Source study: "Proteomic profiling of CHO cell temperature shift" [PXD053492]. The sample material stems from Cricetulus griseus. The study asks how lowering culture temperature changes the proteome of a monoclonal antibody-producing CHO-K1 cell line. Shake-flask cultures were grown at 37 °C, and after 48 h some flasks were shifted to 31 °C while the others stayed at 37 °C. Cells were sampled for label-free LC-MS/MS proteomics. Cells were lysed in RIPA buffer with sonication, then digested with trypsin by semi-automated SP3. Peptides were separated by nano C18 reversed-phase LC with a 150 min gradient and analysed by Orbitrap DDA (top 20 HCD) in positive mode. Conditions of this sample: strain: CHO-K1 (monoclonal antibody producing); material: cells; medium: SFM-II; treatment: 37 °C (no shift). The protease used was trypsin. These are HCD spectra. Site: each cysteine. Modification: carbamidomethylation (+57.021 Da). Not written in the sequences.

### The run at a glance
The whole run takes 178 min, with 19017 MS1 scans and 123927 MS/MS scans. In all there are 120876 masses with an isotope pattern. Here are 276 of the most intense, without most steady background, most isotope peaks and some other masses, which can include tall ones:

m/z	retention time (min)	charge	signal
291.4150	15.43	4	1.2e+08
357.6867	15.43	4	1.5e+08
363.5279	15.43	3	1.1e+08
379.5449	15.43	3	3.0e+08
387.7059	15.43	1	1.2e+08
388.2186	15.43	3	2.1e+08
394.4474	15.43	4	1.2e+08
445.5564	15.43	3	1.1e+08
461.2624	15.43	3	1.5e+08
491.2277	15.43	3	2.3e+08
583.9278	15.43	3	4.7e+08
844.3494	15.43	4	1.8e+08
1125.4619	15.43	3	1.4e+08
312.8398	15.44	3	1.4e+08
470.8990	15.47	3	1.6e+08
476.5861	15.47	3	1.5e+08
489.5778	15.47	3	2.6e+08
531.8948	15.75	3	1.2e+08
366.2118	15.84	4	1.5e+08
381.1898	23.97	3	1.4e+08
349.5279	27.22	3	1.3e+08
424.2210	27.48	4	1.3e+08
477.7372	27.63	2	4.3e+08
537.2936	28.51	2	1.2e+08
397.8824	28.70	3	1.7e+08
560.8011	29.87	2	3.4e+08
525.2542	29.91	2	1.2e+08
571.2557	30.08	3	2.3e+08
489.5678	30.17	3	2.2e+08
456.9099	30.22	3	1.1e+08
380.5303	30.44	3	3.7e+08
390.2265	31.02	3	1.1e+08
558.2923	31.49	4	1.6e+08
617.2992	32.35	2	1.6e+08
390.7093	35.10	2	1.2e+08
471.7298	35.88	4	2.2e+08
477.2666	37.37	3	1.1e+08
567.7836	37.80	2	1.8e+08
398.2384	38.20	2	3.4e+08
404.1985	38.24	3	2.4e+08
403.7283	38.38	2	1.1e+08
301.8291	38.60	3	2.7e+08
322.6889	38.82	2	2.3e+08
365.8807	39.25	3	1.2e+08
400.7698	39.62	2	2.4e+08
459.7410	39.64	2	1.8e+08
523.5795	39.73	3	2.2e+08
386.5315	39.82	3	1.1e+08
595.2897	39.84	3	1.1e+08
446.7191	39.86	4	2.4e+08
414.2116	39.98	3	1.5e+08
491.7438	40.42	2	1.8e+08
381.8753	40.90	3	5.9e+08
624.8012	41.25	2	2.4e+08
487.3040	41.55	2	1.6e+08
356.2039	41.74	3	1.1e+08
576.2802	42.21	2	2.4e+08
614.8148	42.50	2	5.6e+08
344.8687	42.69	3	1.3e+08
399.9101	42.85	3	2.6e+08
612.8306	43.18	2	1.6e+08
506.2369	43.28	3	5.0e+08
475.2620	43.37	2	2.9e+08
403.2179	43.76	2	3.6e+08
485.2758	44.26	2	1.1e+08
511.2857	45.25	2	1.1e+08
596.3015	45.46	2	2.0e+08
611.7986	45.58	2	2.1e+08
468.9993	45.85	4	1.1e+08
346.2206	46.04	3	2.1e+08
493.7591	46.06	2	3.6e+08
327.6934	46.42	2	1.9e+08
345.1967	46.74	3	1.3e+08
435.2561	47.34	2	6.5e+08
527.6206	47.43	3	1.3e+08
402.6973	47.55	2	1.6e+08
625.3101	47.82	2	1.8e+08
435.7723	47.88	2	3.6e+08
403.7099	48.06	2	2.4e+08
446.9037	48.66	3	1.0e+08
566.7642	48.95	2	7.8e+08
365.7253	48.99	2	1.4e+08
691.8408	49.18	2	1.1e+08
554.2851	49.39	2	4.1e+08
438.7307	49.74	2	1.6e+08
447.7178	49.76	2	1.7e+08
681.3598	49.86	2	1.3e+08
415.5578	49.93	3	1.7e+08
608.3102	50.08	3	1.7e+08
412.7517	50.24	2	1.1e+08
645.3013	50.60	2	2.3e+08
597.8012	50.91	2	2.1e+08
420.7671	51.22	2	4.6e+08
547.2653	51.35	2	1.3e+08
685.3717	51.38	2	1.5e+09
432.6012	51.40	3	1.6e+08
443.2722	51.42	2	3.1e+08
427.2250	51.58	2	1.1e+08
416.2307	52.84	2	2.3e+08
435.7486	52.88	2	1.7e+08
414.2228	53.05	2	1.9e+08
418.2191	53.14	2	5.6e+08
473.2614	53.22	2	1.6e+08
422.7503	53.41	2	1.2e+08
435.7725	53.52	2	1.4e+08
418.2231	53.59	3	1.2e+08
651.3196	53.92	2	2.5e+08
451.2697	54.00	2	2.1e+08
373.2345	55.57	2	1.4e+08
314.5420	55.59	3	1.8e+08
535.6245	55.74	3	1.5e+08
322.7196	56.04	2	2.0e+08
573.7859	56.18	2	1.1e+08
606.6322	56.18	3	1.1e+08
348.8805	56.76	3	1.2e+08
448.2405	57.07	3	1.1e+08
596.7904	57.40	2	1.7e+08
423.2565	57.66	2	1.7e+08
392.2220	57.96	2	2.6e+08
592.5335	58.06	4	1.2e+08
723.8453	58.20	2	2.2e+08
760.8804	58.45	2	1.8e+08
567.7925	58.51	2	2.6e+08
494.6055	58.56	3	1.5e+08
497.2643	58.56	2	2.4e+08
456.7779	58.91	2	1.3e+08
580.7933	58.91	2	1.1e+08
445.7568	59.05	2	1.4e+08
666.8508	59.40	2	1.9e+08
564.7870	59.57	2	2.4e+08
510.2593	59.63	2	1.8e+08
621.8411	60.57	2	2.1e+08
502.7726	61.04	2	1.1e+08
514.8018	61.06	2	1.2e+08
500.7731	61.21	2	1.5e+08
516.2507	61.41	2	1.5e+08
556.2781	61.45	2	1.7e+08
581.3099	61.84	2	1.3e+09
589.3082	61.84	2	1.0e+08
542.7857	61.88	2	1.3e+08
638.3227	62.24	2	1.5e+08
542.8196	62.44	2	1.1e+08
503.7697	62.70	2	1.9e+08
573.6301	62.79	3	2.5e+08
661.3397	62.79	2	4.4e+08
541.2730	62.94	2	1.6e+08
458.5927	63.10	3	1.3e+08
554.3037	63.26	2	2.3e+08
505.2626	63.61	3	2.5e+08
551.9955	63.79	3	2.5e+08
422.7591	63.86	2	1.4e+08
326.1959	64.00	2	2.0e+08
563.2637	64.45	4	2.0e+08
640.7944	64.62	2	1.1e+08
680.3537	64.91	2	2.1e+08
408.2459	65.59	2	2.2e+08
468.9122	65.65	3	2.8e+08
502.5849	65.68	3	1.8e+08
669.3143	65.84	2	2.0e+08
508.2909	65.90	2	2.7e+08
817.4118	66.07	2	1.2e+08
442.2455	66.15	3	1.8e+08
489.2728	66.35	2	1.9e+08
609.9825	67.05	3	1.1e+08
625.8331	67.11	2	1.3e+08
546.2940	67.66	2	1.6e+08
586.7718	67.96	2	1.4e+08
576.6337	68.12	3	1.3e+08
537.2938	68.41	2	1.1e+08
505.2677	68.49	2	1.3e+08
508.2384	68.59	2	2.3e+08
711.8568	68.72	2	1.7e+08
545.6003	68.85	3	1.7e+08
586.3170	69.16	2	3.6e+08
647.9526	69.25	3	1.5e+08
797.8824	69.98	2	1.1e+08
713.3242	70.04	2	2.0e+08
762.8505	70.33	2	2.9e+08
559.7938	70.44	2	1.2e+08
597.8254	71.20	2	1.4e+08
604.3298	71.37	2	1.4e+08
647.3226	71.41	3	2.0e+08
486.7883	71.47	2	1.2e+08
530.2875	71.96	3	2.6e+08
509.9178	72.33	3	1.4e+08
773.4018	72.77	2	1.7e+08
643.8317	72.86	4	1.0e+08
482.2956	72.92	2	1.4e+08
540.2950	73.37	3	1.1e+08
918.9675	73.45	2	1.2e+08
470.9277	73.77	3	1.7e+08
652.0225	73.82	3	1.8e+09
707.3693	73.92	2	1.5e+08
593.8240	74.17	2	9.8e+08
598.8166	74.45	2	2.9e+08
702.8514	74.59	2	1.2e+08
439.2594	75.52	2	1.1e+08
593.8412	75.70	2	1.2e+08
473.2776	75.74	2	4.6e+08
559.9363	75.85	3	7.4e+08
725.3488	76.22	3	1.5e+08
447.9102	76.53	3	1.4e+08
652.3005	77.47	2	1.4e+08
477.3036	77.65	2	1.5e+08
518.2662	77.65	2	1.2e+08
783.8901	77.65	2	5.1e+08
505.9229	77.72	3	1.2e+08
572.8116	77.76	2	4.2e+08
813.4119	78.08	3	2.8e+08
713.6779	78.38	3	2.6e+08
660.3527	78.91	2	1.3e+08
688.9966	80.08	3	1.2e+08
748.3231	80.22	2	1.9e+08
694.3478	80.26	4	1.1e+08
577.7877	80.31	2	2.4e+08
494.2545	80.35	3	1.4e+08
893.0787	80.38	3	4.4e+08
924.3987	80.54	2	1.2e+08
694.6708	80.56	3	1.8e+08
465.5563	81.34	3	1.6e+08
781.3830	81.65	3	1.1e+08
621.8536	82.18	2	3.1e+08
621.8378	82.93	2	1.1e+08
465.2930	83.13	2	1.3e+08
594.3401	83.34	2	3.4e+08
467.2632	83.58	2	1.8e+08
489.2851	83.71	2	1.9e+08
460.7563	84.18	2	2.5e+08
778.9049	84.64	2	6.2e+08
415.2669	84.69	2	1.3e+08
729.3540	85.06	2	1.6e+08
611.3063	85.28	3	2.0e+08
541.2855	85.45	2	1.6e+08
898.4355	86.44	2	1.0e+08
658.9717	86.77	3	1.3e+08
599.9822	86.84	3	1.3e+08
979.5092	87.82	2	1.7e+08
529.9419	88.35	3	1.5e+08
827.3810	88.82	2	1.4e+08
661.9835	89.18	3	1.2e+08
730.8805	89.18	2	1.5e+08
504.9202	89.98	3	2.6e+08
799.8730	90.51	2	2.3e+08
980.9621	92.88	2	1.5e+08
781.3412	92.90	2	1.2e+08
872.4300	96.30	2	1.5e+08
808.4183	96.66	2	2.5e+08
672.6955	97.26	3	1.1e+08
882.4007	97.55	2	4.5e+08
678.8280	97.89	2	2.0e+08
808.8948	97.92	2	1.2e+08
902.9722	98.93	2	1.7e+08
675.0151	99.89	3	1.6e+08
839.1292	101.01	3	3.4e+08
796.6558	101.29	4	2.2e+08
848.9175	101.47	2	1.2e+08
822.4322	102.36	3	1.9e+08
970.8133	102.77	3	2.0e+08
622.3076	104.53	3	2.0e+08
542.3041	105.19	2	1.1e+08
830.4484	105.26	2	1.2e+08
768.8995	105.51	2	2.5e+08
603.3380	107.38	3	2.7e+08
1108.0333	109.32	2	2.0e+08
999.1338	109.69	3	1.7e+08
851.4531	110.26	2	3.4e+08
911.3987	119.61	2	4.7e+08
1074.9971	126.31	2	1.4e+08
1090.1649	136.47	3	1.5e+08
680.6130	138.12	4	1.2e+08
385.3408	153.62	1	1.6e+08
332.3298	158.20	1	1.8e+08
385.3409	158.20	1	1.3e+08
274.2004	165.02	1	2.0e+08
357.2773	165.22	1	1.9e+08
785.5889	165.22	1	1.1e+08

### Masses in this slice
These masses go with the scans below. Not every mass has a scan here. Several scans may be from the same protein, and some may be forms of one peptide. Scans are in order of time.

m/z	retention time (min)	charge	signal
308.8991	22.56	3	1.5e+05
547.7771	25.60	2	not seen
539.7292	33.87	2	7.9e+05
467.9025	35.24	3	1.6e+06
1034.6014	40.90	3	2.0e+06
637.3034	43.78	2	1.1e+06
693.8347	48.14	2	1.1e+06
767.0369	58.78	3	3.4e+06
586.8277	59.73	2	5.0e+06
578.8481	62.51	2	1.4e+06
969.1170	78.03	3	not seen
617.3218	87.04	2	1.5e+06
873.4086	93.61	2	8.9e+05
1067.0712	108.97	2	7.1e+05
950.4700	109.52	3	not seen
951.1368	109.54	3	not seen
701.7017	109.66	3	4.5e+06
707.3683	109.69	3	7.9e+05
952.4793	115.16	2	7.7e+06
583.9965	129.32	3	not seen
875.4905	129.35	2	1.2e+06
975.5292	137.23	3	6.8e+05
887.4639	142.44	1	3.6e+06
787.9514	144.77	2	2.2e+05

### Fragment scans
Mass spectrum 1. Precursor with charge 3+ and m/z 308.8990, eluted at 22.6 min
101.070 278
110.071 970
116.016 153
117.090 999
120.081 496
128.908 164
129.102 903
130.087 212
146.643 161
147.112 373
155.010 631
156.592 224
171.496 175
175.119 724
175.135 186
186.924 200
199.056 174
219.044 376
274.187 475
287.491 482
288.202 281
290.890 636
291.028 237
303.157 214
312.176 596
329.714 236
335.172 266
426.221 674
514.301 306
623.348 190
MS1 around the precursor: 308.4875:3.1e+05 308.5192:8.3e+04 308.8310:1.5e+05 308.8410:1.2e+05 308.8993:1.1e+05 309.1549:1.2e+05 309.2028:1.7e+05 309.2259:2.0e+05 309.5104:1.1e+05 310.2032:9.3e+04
Candidate sequences: unknown

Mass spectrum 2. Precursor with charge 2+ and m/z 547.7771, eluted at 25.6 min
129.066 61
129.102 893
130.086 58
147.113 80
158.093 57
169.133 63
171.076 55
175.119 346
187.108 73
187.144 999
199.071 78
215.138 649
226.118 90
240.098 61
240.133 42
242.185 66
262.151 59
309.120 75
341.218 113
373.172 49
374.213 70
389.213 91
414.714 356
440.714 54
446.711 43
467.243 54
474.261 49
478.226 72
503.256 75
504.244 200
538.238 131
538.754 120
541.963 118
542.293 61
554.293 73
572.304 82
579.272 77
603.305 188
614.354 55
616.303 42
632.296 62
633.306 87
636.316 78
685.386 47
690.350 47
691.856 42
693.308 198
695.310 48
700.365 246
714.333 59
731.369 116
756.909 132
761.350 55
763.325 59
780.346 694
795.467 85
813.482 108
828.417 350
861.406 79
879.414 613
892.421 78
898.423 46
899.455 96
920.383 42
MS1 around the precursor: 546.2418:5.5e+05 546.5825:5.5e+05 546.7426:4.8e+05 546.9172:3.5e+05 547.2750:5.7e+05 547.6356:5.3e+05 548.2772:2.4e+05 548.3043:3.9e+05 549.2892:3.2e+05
Candidate sequences:
1) TLVSNTSESR as its M+1 isotope | 99%
What each peak is:
y1-NH3	158.093
y1	175.119
internal-VS	187.108
a2	187.144
b2	215.138
y2	262.151
y4	478.226
y5	579.272
y6	693.308
y7-NH3	763.325
y7	780.346
y8-H2O	861.406
y8	879.414

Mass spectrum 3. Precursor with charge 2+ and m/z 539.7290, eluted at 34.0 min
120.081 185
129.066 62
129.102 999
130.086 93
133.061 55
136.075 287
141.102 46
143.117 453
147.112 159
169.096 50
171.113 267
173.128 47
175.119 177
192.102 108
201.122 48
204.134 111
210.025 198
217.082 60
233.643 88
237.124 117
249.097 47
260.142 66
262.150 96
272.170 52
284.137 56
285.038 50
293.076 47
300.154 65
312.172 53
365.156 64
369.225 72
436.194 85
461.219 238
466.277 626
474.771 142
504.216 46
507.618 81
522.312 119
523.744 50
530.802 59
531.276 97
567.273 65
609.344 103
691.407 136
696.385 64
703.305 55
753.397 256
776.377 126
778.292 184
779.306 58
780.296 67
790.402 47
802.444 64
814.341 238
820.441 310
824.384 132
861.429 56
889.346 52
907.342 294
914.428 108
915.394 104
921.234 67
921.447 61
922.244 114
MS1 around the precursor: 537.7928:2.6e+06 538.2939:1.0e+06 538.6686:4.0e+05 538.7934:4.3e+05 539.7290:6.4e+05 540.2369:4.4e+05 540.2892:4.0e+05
Candidate sequences:
1) YTSCDTGFK | 70%
2) none of these | 30%
What each peak is:
immonium F	120.081
y1-H2O	129.102
y1-NH3	130.086
immonium Y	136.075
y1	147.112
a2	237.124
y5(2+)	284.137
y5	567.273
y7	814.341
y8	915.394

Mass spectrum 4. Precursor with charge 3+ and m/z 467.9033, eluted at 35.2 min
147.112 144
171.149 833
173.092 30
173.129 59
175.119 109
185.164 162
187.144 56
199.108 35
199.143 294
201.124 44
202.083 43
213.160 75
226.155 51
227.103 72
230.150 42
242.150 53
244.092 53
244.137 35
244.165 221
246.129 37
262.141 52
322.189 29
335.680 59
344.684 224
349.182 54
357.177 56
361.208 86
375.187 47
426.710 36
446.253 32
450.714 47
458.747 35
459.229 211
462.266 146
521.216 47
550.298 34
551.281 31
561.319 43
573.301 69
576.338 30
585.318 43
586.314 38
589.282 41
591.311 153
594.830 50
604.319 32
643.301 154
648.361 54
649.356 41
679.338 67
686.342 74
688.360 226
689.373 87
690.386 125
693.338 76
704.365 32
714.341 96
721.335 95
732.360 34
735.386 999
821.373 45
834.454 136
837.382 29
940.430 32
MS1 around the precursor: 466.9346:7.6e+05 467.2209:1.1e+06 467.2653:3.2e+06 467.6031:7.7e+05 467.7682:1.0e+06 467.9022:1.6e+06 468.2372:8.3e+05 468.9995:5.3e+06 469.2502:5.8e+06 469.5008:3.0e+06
Candidate sequences:
1) KVGDAGDAPELSSR | 90%
What each peak is:
y1	175.119
internal-GDA	244.092
y2-H2O	244.137
y6-H2O(2+)	335.680
y6(2+)	344.684
y3	349.182
y4	462.266
y5-H2O	573.301
y5	591.311
b7	643.301
a8	686.342
y6	688.360
b8	714.341
b10	940.430
Probably mixed in: VVSSSIVDK [z=2] - y1 147.112, b2 199.143, y2 262.141, y3 361.208, y5 561.319, y7 735.386, y8 834.454

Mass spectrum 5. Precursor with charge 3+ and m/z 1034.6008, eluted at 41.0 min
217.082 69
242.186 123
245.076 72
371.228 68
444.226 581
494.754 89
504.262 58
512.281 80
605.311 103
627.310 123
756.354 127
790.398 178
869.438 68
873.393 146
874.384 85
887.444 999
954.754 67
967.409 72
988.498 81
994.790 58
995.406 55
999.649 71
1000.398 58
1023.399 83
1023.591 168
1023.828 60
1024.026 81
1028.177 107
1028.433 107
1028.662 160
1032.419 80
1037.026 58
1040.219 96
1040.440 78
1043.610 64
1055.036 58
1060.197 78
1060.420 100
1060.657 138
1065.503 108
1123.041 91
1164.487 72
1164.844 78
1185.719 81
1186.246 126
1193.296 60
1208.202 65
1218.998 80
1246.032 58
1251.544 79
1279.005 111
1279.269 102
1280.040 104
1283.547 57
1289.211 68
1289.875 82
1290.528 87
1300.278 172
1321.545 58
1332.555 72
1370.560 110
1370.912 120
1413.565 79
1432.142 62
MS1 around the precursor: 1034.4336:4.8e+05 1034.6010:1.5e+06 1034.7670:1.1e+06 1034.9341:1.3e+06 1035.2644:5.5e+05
Candidate sequences: none found

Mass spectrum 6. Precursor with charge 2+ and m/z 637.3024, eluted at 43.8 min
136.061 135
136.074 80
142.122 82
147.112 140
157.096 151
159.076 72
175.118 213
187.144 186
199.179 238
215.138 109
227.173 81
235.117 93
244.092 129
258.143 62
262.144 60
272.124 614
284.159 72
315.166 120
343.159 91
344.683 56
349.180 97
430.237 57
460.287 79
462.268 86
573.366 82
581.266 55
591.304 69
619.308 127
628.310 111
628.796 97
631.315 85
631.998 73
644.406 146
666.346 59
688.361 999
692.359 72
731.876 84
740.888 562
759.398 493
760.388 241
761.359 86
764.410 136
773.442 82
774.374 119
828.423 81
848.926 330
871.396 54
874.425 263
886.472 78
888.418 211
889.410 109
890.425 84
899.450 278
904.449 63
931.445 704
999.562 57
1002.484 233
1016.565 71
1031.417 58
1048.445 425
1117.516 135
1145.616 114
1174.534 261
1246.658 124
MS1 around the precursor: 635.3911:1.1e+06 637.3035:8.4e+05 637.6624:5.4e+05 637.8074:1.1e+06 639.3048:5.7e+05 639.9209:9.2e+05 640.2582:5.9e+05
Relative to scan 4, the neutral mass is about 128.10 Da lighter. Recurring here: scan 4's y1, y3, y4, y5, y6 and y6(2+).
Candidate sequences:
1) VGDAGDAPELSSR | 99%
What each peak is:
b2	157.096
y1	175.118
internal-GDA	244.092
b3	272.124
a4	315.166
b4	343.159
y6(2+)	344.683
y3	349.180
y4	462.268
y5	591.304
precursor-NH3(2+)	628.796
y6	688.361
y7	759.398
y8	874.425
y9	931.445
y10	1002.484
y11	1117.516
y12	1174.534

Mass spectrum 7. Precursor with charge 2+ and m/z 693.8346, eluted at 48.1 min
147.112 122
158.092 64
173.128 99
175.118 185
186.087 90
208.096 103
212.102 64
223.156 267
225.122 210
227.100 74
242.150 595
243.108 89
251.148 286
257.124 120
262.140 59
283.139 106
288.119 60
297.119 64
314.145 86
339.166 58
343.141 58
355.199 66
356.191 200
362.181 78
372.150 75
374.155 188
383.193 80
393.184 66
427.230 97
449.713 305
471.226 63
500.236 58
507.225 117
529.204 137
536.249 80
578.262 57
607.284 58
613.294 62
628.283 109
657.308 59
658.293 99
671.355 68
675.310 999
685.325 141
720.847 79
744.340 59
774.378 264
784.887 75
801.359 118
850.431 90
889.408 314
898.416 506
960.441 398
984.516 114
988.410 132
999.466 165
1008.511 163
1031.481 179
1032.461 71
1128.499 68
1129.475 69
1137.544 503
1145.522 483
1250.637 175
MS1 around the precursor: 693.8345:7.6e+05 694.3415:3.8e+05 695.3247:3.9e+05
Candidate sequences:
1) LQNAADVPANMDK | 99%
What each peak is:
y1	147.112
internal-NA-CO	158.092
internal-NA	186.087
b2-NH3	225.122
b2	242.150
internal-QN	243.108
internal-NAA	257.124
y2	262.140
internal-PAN	283.139
internal-QNA	314.145
b3-NH3	339.166
b3	356.191
internal-NAAD	372.150
internal-ADVP	383.193
y3	393.184
b4	427.230
y4	507.225
internal-PANMD	529.204
y5	578.262
b6	613.294
y12-H2O(2+)	628.283
y6-H2O	657.308
y6-NH3	658.293
y6	675.310
precursor-NH3(2+)	685.325
y7	774.378
y8	889.408
y9	960.441
y10	1031.481
y11-NH3	1128.499
y11	1145.522

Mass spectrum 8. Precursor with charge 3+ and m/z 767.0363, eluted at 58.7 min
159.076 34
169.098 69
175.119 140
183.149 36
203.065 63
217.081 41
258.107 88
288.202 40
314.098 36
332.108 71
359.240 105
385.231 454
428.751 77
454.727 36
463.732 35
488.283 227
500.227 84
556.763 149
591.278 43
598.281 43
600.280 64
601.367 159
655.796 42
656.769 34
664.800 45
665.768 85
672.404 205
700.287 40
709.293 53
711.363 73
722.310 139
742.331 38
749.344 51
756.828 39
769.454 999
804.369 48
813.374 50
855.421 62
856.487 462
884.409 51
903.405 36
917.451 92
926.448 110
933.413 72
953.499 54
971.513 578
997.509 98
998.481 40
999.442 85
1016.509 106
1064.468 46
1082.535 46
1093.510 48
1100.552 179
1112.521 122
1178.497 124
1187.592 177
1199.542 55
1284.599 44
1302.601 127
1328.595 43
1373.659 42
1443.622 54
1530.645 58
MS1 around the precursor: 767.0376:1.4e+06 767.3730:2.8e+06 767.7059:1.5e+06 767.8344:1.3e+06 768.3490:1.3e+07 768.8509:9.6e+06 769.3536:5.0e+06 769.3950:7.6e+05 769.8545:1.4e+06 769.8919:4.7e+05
Candidate sequences:
1) IPKDEQGSAADSEDSPAIEAIR | 99%
What each peak is:
internal-SA	159.076
internal-PA	169.098
y1	175.119
a2	183.149
internal-DS	203.065
internal-SE	217.081
internal-EQ	258.107
y2	288.202
internal-DSE-H2O	314.098
internal-DSE	332.108
y3	359.240
y7(2+)	385.231
y8(2+)	428.751
b9-H2O(2+)	454.727
b9(2+)	463.732
y4	488.283
b11(2+)	556.763
b12-H2O(2+)	591.278
internal-PKDEQ	598.281
b12(2+)	600.280
y5	601.367
b13-H2O(2+)	655.796
b13(2+)	664.800
y6	672.404
b6	711.363
b14(2+)	722.310
b15-H2O(2+)	756.828
y7	769.454
b8	855.421
y8	856.487
b9	926.448
y9-H2O	953.499
y9	971.513
y10-H2O	1082.535
y21(2+)	1093.510
y10	1100.552
b11	1112.521
y11	1187.592
b12	1199.542
y12-H2O	1284.599
y12	1302.601
b13	1328.595
y13	1373.659
b14	1443.622
b15	1530.645

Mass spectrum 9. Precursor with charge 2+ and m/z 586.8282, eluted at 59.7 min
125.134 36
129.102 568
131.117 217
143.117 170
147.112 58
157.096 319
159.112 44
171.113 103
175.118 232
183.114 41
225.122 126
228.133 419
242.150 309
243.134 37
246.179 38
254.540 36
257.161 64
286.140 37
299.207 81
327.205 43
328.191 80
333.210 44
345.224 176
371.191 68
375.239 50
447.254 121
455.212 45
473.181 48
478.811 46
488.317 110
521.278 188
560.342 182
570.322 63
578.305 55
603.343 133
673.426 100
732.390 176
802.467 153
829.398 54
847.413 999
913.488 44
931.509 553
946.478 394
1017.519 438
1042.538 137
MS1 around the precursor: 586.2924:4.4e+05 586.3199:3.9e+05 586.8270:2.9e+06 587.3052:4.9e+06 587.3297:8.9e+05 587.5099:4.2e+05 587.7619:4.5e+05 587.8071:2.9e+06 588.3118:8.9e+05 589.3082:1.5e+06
Candidate sequences:
1) LQEEIINSVK | 99%
What each peak is:
y1-H2O	129.102
y1	147.112
b2-NH3	225.122
b2	242.150
y2	246.179
y3	333.210
b3	371.191
y4	447.254
y9-H2O(2+)	521.278
y5	560.342
y6	673.426
y7	802.467
y8-H2O	913.488
y8	931.509
y9-NH3	1042.538
Probably mixed in: GVAVDEDIVTR [z=2] - b2 157.096, y1 175.118, b3 228.133, y4 488.317, y5 603.343, y6 732.390, y7 847.413, y8 946.478, y9 1017.519

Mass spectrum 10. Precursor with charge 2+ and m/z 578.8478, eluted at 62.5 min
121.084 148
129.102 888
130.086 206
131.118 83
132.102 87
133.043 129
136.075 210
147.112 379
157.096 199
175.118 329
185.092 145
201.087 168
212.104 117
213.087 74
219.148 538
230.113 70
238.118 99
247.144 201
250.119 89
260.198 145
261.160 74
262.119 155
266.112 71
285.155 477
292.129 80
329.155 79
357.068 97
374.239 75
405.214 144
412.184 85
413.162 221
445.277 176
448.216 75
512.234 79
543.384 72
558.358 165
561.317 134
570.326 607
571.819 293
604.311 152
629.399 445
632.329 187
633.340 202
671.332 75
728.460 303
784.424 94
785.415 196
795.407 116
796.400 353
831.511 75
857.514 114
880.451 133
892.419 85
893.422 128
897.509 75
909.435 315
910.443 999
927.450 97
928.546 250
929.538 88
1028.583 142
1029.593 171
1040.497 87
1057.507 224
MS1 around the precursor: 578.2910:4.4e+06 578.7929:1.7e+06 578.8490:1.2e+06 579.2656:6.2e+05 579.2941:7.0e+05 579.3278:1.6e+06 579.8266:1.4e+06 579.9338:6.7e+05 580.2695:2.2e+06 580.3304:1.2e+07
Candidate sequences:
1) KNEELGILLK | 90%
What each peak is:
y1-H2O	129.102
y1-NH3	130.086
y1	147.112
y2	260.198
y5	543.384
precursor-NH3(2+)	570.326
b6	671.332
b7	784.424
b8	897.509
y9	1028.583
y9 13C	1029.593

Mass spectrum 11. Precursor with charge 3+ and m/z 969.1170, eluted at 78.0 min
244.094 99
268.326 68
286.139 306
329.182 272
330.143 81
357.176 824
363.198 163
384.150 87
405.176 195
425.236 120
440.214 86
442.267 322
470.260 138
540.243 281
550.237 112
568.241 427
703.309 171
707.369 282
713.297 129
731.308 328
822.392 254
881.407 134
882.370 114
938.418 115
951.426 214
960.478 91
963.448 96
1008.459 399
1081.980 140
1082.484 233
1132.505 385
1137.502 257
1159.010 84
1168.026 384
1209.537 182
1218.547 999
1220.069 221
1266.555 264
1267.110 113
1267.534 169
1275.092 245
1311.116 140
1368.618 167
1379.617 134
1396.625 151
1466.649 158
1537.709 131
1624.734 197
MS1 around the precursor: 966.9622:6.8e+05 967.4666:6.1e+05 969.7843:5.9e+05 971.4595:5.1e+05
Candidate sequences:
1) IGDAITATTWNHSASLEEGEDGTSVTSR | 99%
What each peak is:
internal-GDA	244.094
b3	286.139
a4	329.182
b4	357.176
y3	363.198
a5	442.267
b5	470.260
y7	707.369
y8	822.392
y17(2+)	881.407
y18(2+)	938.418
y9	951.426
precursor-NH3(3+)	963.448
y10	1008.459
y20(2+)	1081.980
y20(2+) 13C	1082.484
y21(2+)	1132.505
y11	1137.502
y22-H2O(2+)	1159.010
y22(2+)	1168.026
y23-H2O(2+)	1209.537
y23(2+)	1218.547
y12	1266.555
y24(2+)	1275.092
y13	1379.617
y27(2+)	1396.625
y14	1466.649
y15	1537.709
y16	1624.734

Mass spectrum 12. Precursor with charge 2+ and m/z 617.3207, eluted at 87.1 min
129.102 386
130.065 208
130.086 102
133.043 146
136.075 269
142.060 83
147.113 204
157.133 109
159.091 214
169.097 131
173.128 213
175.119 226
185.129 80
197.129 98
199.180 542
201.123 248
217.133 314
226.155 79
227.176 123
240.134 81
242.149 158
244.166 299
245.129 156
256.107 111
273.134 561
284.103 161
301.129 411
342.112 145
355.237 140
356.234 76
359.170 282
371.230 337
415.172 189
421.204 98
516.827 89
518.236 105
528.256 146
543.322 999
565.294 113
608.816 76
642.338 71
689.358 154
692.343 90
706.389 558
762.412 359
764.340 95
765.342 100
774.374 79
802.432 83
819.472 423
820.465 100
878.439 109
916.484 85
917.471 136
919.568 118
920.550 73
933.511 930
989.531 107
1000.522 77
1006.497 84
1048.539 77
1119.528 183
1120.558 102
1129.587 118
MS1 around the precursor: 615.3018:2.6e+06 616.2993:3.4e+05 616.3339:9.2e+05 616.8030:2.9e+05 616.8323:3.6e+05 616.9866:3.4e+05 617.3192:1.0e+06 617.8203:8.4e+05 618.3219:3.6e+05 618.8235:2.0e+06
Candidate sequences:
1) NWNLYPASLR | 99%
What each peak is:
immonium Y	136.075
immonium W	159.091
internal-PA	169.097
internal-SL-CO	173.128
y1	175.119
internal-SL	201.123
a2	273.134
b2-NH3	284.103
b2	301.129
b3	415.172
b4	528.256
y5	543.322
y6-NH3	689.358
y6	706.389
y7	819.472
y8-NH3	916.484
y8	933.511

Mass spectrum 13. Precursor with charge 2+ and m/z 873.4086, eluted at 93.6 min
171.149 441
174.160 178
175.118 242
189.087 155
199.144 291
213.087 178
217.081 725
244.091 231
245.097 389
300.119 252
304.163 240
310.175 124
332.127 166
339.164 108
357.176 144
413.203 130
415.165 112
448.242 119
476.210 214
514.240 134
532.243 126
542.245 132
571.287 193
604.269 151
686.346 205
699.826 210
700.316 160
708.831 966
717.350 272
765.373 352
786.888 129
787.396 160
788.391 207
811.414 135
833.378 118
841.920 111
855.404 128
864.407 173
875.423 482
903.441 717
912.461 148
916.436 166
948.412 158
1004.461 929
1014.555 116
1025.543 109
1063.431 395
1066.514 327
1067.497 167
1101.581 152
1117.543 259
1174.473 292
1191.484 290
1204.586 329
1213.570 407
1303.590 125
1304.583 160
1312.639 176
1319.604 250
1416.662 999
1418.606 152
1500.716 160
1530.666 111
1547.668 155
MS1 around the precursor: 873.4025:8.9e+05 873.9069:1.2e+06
Candidate sequences:
1) SELPDSIESALQGDER | 99%
What each peak is:
y1	175.118
a2	189.087
internal-PD	213.087
b2	217.081
internal-PDS	300.119
y2	304.163
internal-LPDS	413.203
y4	476.210
b5	542.245
y5	604.269
y13-H2O(2+)	699.826
y6-NH3	700.316
y13(2+)	708.831
y6	717.350
y14(2+)	765.373
y7	788.391
precursor-H2O(2+)	864.407
y8	875.423
y9	1004.461
y10	1117.543
y11	1204.586
y12	1319.604
y13	1416.662
Probably mixed in: VVENLQDDFDFNYK [z=2] - b2 199.144, y2 310.175, y4 571.287, y6 833.378, y7 948.412, y8 1063.431, y10 1304.583, y12 1547.668

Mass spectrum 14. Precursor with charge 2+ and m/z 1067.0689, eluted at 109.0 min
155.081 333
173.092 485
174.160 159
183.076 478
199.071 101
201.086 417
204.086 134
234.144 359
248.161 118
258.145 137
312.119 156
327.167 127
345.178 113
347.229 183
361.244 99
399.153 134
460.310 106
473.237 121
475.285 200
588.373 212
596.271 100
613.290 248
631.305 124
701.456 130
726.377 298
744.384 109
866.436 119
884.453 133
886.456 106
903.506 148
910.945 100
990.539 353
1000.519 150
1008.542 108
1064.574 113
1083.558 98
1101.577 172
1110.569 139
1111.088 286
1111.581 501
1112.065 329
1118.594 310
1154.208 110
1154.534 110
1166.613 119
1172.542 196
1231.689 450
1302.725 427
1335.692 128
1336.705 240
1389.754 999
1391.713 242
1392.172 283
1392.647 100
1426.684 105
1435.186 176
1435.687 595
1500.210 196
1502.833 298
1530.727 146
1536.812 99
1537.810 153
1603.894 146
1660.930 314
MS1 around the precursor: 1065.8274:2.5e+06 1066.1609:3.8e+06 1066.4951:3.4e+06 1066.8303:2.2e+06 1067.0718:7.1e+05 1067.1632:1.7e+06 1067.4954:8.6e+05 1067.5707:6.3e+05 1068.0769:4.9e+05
Candidate sequences:
1) SGLSQGTISALQSSDILNLTK | 99%
What each peak is:
y2	248.161
b3	258.145
b4-H2O	327.167
b4	345.178
y3	361.244
b5	473.237
y4	475.285
y5	588.373
b7-H2O	613.290
b7	631.305
y6	701.456
b8-H2O	726.377
b8	744.384
b10-H2O	884.453
y8	903.506
y9	990.539
y10-NH3	1101.577
y10	1118.594
y11	1231.689
y12	1302.725
y13	1389.754
y14	1502.833
y15	1603.894
y16	1660.930

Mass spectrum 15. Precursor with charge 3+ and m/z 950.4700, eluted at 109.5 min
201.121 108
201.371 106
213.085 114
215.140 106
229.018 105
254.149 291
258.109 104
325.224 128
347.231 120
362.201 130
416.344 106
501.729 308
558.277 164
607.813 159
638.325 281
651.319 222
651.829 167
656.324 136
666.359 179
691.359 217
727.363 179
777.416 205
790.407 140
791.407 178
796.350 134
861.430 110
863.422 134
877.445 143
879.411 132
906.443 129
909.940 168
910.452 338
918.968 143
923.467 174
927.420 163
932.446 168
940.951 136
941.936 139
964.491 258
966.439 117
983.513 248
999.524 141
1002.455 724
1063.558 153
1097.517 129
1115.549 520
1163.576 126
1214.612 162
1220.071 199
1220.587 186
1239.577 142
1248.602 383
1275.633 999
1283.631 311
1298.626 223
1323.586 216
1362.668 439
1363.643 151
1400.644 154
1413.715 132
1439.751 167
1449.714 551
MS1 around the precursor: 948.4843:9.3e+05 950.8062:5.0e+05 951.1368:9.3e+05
Candidate sequences:
1) APGETSAISMGIVSVSSPDVSSVSELTNK | 85%
2) PAGETSAISMGIVSVSSPDVSSVSELTNK | 5%
What each peak is (first sequence):
internal-IS	201.121
internal-PD	213.085
internal-LT	215.140
y3	362.201
y12(2+)	638.325
y6	691.359
b8	727.363
b10-H2O	927.420
y9	964.491
b11	1002.455
y10	1063.558
b12-H2O	1097.517
b12	1115.549
b13	1214.612
y12	1275.633
b14-H2O	1283.631
y13	1362.668
y14	1449.714

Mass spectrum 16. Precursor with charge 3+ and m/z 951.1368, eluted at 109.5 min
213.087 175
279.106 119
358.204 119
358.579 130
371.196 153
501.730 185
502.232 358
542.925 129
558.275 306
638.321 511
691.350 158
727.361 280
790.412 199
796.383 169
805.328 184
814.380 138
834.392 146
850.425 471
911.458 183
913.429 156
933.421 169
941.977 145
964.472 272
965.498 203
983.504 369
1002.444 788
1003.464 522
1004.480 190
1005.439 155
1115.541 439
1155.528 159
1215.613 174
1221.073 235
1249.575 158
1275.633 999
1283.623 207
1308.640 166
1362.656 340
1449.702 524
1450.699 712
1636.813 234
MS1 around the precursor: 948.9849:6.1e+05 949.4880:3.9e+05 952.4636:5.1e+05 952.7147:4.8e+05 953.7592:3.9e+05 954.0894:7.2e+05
Candidate sequences:
1) APGETSAISMGIVSVSSPDVSSVSELTNK as its M+2 isotope | 90%
What each peak is:
y12(2+)	638.321
y6	691.350
b8	727.361
y7	790.412
b9-H2O	796.383
b9	814.380
y9	964.472
b11	1002.444
b12	1115.541
y12	1275.633
b14-H2O	1283.623
y13	1362.656
y14	1449.702
y14 13C	1450.699

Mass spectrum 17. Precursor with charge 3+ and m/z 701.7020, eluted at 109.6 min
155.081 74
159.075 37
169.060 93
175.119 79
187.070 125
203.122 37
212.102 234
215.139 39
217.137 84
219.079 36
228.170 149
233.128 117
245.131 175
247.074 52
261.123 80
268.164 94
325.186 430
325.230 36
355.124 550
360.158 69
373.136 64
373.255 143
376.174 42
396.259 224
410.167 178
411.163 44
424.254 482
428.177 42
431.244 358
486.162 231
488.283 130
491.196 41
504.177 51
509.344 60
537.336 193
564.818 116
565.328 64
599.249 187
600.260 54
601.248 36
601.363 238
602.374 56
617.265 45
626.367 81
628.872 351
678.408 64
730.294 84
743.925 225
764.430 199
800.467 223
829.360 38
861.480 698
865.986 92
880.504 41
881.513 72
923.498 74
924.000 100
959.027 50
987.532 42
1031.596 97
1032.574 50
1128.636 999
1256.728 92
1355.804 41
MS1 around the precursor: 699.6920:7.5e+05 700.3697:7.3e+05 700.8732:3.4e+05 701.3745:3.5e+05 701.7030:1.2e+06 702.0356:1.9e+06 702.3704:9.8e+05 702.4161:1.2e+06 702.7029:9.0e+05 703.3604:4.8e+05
Candidate sequences:
1) EGADMLMVKPGLPYLDVVR | 99%
What each peak is:
internal-PG	155.081
a2	159.075
b2-H2O	169.060
y1	175.119
b2	187.070
internal-ML-CO	217.137
internal-DM-CO	219.079
internal-VK	228.170
internal-PY-CO	233.128
internal-ML	245.131
internal-DM	247.074
internal-PY	261.123
internal-PGL	268.164
b4-H2O	355.124
internal-DML	360.158
b4	373.136
y3	373.255
internal-MLM	376.174
internal-KPGL	396.259
y7(2+)	431.244
b5-H2O	486.162
y4	488.283
internal-DMLM	491.196
b5	504.177
y10(2+)	564.818
b6-H2O	599.249
y5	601.363
b6	617.265
y11(2+)	628.872
y12(2+)	678.408
b7-H2O	730.294
y13(2+)	743.925
y6	764.430
y14(2+)	800.467
b8-H2O	829.360
y7	861.480
y15(2+)	865.986
y16(2+)	923.498
y16(2+) 13C	924.000
y17(2+)	959.027
y18(2+)	987.532
y9	1031.596
y10	1128.636
y11	1256.728
y12	1355.804

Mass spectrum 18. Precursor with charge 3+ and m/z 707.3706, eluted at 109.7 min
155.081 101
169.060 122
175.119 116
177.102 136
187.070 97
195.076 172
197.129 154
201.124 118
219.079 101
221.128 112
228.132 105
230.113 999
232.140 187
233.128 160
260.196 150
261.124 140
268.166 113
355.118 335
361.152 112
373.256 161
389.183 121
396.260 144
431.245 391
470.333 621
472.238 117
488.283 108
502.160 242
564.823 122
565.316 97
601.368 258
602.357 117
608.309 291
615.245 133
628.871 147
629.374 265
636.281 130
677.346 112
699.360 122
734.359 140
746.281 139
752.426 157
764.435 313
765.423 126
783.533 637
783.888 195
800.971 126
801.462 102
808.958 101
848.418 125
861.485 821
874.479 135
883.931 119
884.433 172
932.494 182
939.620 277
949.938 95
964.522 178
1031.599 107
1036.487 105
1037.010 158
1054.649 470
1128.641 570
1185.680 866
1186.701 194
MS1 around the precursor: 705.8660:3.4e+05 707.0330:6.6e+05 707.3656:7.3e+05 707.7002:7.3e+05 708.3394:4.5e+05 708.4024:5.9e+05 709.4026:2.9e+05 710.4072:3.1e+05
Candidate sequences:
1) EGADM(ox)LMVKPGLPYLDVVR as its M+1 isotope | 99%
What each peak is:
b2-H2O	169.060
y1	175.119
b2	187.070
a3	230.113
internal-PGL	268.166
y3	373.256
internal-KPGL	396.260
y7(2+)	431.245
y4	488.283
b5-H2O	502.160
y10(2+)	564.823
y5	601.368
b6-H2O	615.245
y11(2+)	628.871
y11(2+) 13C	629.374
b7-H2O	746.281
y6	764.435
y7	861.485
y9	1031.599
y10	1128.641

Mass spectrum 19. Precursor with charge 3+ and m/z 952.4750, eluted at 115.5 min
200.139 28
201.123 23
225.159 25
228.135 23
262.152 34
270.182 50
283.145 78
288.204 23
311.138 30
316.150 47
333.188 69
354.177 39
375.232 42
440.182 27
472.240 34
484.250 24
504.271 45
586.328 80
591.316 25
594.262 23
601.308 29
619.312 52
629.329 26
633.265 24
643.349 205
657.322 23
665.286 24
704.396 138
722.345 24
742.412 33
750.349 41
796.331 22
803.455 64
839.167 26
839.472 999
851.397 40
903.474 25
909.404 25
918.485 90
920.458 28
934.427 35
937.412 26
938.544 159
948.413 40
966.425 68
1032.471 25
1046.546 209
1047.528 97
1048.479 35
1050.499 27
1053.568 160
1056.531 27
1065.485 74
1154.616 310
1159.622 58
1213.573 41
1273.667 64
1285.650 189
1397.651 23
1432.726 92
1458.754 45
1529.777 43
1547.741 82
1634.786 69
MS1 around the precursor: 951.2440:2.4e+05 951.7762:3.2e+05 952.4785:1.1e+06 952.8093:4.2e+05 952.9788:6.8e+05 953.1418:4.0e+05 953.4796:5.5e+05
Candidate sequences:
1) FYEPQQGSIYLAGQNIQDVSLESLR | 99%
What each peak is:
a2	283.145
y2	288.204
b2	311.138
internal-PQQ	354.177
y3	375.232
b3	440.182
internal-QNIQ	484.250
y4	504.271
b5	665.286
y6	704.396
y7	803.455
y16(2+)	903.474
a8	909.404
y8	918.485
b8	937.412
b9-H2O	1032.471
y9	1046.546
b9	1050.499
y10	1159.622
b10	1213.573
y11	1273.667
b12	1397.651
y13	1458.754
y14	1529.777
Probably mixed in: GVLSDFMTDVPVGPGVASR [z=2] - y2 262.152, b3 270.182, y3 333.188, b5 472.240, y6 586.328, y7 643.349, y8 742.412, b7 750.349, y9 839.472, b8 851.397, y10 938.544, b9 966.425, y11 1053.568, b10 1065.485, y12 1154.616, y13 1285.650, y14 1432.726, y15 1547.741, y16 1634.786

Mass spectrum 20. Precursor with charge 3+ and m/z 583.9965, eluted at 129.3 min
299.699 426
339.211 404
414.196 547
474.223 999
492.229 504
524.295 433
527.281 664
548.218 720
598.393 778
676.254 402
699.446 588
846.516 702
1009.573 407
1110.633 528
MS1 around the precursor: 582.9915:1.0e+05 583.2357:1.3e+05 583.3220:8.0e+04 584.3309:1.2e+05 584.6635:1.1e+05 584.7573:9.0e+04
Candidate sequences:
1) AGADVIITYFTPQLLK | 90%
What each peak is:
y5(2+)	299.699
b5	414.196
b6	527.281
y5	598.393
y6	699.446
y7	846.516
y8	1009.573
y9	1110.633

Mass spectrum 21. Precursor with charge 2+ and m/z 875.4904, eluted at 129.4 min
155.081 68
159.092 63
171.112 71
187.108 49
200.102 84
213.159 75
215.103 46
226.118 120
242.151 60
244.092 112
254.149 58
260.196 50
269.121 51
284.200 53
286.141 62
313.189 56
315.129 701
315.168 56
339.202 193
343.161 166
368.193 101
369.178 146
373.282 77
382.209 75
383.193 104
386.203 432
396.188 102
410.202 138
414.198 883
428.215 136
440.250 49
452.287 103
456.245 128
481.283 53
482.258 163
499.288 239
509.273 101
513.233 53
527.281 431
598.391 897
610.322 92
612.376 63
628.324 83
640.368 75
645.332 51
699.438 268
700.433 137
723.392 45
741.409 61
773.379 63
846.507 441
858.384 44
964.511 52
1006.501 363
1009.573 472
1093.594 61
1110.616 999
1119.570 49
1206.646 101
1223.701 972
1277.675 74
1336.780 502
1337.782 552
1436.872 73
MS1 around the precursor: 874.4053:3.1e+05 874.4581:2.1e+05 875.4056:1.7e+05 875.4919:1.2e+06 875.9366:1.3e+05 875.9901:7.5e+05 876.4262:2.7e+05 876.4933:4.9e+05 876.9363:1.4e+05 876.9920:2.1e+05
Same neutral mass as scan 20, at another charge and at about the same time. The peaks in common include that scan's b5, b6, y5, y6, y7, y8 and y9.
Candidate sequences:
1) AGADVIITYFTPQLLK | 99%
What each peak is:
internal-DV-CO	187.108
b3	200.102
internal-VI	213.159
internal-DV	215.103
internal-PQ	226.118
internal-QL	242.151
internal-GAD	244.092
y2	260.196
internal-ADV	286.141
b4	315.129
internal-PQL	339.202
internal-GADV	343.161
y3	373.282
a5	386.203
b5-H2O	396.188
b5	414.198
internal-TPQL	440.250
internal-PQLL	452.287
a6	499.288
b6-H2O	509.273
internal-TYFT	513.233
b6	527.281
y5	598.391
b7	640.368
y6	699.438
b8	741.409
y7	846.507
y8	1009.573
y9-NH3	1093.594
y9	1110.616
y10	1223.701
y11	1336.780
y11 13C	1337.782

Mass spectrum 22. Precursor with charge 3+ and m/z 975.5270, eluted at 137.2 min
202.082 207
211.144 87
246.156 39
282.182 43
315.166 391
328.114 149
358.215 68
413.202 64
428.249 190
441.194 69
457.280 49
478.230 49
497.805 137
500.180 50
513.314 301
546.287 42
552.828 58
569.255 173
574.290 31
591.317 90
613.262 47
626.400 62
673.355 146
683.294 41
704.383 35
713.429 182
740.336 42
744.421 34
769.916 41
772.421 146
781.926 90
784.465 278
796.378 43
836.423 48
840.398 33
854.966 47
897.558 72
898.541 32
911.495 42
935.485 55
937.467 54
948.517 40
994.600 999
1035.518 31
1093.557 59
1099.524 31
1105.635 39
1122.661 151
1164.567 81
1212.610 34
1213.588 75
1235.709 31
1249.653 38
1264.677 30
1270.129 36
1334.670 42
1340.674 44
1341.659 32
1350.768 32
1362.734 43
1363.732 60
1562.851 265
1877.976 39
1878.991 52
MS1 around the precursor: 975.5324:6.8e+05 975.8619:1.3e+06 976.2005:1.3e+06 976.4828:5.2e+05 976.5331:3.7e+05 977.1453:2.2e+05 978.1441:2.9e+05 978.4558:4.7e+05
Candidate sequences:
1) SNLIYPIFVTDVPDDIQPIASLPGIAR | 99%
What each peak is:
b2	202.082
internal-PI	211.144
y2	246.156
internal-PIA	282.182
b3	315.166
internal-PDD	328.114
internal-TDVP	413.202
b4	428.249
internal-PDDI	441.194
internal-PIFV	457.280
y10(2+)	497.805
y5	513.314
y11-H2O(2+)	552.828
internal-PDDIQ	569.255
b5-NH3	574.290
b5	591.317
y6	626.400
internal-PIFVTD	673.355
y7	713.429
y15(2+)	781.926
y8	784.465
y9	897.558
b8	948.517
y10	994.600
y11-NH3	1105.635
y11	1122.661
y13	1350.768
b12	1362.734
b12 13C	1363.732
y15	1562.851

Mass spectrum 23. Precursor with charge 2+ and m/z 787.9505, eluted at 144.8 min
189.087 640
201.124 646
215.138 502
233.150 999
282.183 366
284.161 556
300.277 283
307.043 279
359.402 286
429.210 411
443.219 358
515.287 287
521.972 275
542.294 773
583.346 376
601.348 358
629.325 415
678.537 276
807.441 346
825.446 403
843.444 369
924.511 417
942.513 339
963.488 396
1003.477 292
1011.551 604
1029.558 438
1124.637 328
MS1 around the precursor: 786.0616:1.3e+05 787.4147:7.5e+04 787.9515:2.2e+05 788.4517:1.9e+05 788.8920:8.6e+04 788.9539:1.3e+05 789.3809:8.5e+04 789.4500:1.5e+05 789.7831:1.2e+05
Candidate sequences:
1) LSNQVSTIVSLLSTL | 99%
What each peak is:
internal-ST	189.087
b2	201.124
y2-H2O	215.138
y2	233.150
internal-SNQV	429.210
b4	443.219
b5	542.294
b6	629.325
b8-H2O	825.446
b8	843.444
b9-H2O	924.511
b9	942.513
b10-H2O	1011.551
b10	1029.558
b11-H2O	1124.637

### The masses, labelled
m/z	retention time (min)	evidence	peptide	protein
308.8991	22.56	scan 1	unassigned	-
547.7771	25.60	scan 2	TLVSNTSESR as its M+1 isotope	Thumpd3
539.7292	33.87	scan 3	YTSCDTGFK (uncertain)	Nt5c2, if the peptide is right
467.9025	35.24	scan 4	KVGDAGDAPELSSR	Luzp1
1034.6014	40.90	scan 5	unassigned	-
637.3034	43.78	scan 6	VGDAGDAPELSSR	Luzp1
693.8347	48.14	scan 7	LQNAADVPANMDK	Nt5c2
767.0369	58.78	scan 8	IPKDEQGSAADSEDSPAIEAIR	Alad
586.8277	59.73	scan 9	LQEEIINSVK	Abcb7
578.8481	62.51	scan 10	KNEELGILLK	Myosin-15-like protein (A0A061I5I0)
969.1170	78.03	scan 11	IGDAITATTWNHSASLEEGEDGTSVTSR	Luzp1
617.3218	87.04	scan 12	NWNLYPASLR	Thumpd3
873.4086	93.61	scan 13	SELPDSIESALQGDER	E3 ubiquitin-protein ligase (A0A8C2N3Y1)
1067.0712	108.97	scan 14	SGLSQGTISALQSSDILNLTK	E3 ubiquitin-protein ligase (A0A8C2N3Y1)
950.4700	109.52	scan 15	APGETSAISMGIVSVSSPDVSSVSELTNK	E3 ubiquitin-protein ligase (A0A8C2N3Y1)
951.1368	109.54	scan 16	APGETSAISMGIVSVSSPDVSSVSELTNK as its M+2 isotope	E3 ubiquitin-protein ligase (A0A8C2N3Y1)
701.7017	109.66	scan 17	EGADMLMVKPGLPYLDVVR	Alad
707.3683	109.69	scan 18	EGADM(ox)LMVKPGLPYLDVVR as its M+1 isotope	Alad
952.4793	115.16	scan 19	FYEPQQGSIYLAGQNIQDVSLESLR	Abcb7
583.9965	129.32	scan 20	AGADVIITYFTPQLLK	Alad
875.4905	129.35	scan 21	AGADVIITYFTPQLLK	Alad
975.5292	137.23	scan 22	SNLIYPIFVTDVPDDIQPIASLPGIAR	Alad
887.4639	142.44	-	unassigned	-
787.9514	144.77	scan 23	LSNQVSTIVSLLSTL	E3 ubiquitin-protein ligase (A0A8C2N3Y1)

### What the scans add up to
- Scans 2 and 12: 2 peptides of tRNA (guanine(6)-N(2))-methyltransferase THUMP3 (Thumpd3, A0A8C2QP91). These scans cover residues 174-183 and 419-428 of its 503 residues.
- Scans 4, 6 and 11: 3 peptides of Leucine zipper protein 1 (Luzp1, A0A3L7I8J7). These scans cover residues 973-986 and 1004-1031 of its 1069 residues.
- Scans 8, 17, 18, 20, 21 and 22: 4 peptides of Delta-aminolevulinic acid dehydratase (Alad, G3HHZ9). These scans cover residues 29-55, 85-106, 244-262 and 310-325 of its 330 residues.
- Scans 9 and 19: 2 peptides of Iron-sulfur clusters transporter ABCB7, mitochondrial (Abcb7, A0A8C2MFD7). These scans cover residues 521-545 and 736-745 of its 752 residues.
- Scans 13, 14, 15, 16 and 23: 4 peptides of E3 ubiquitin-protein ligase (A0A8C2N3Y1). These scans cover residues 272-286, 300-315, 1475-1503 and 1964-1984 of its 2613 residues.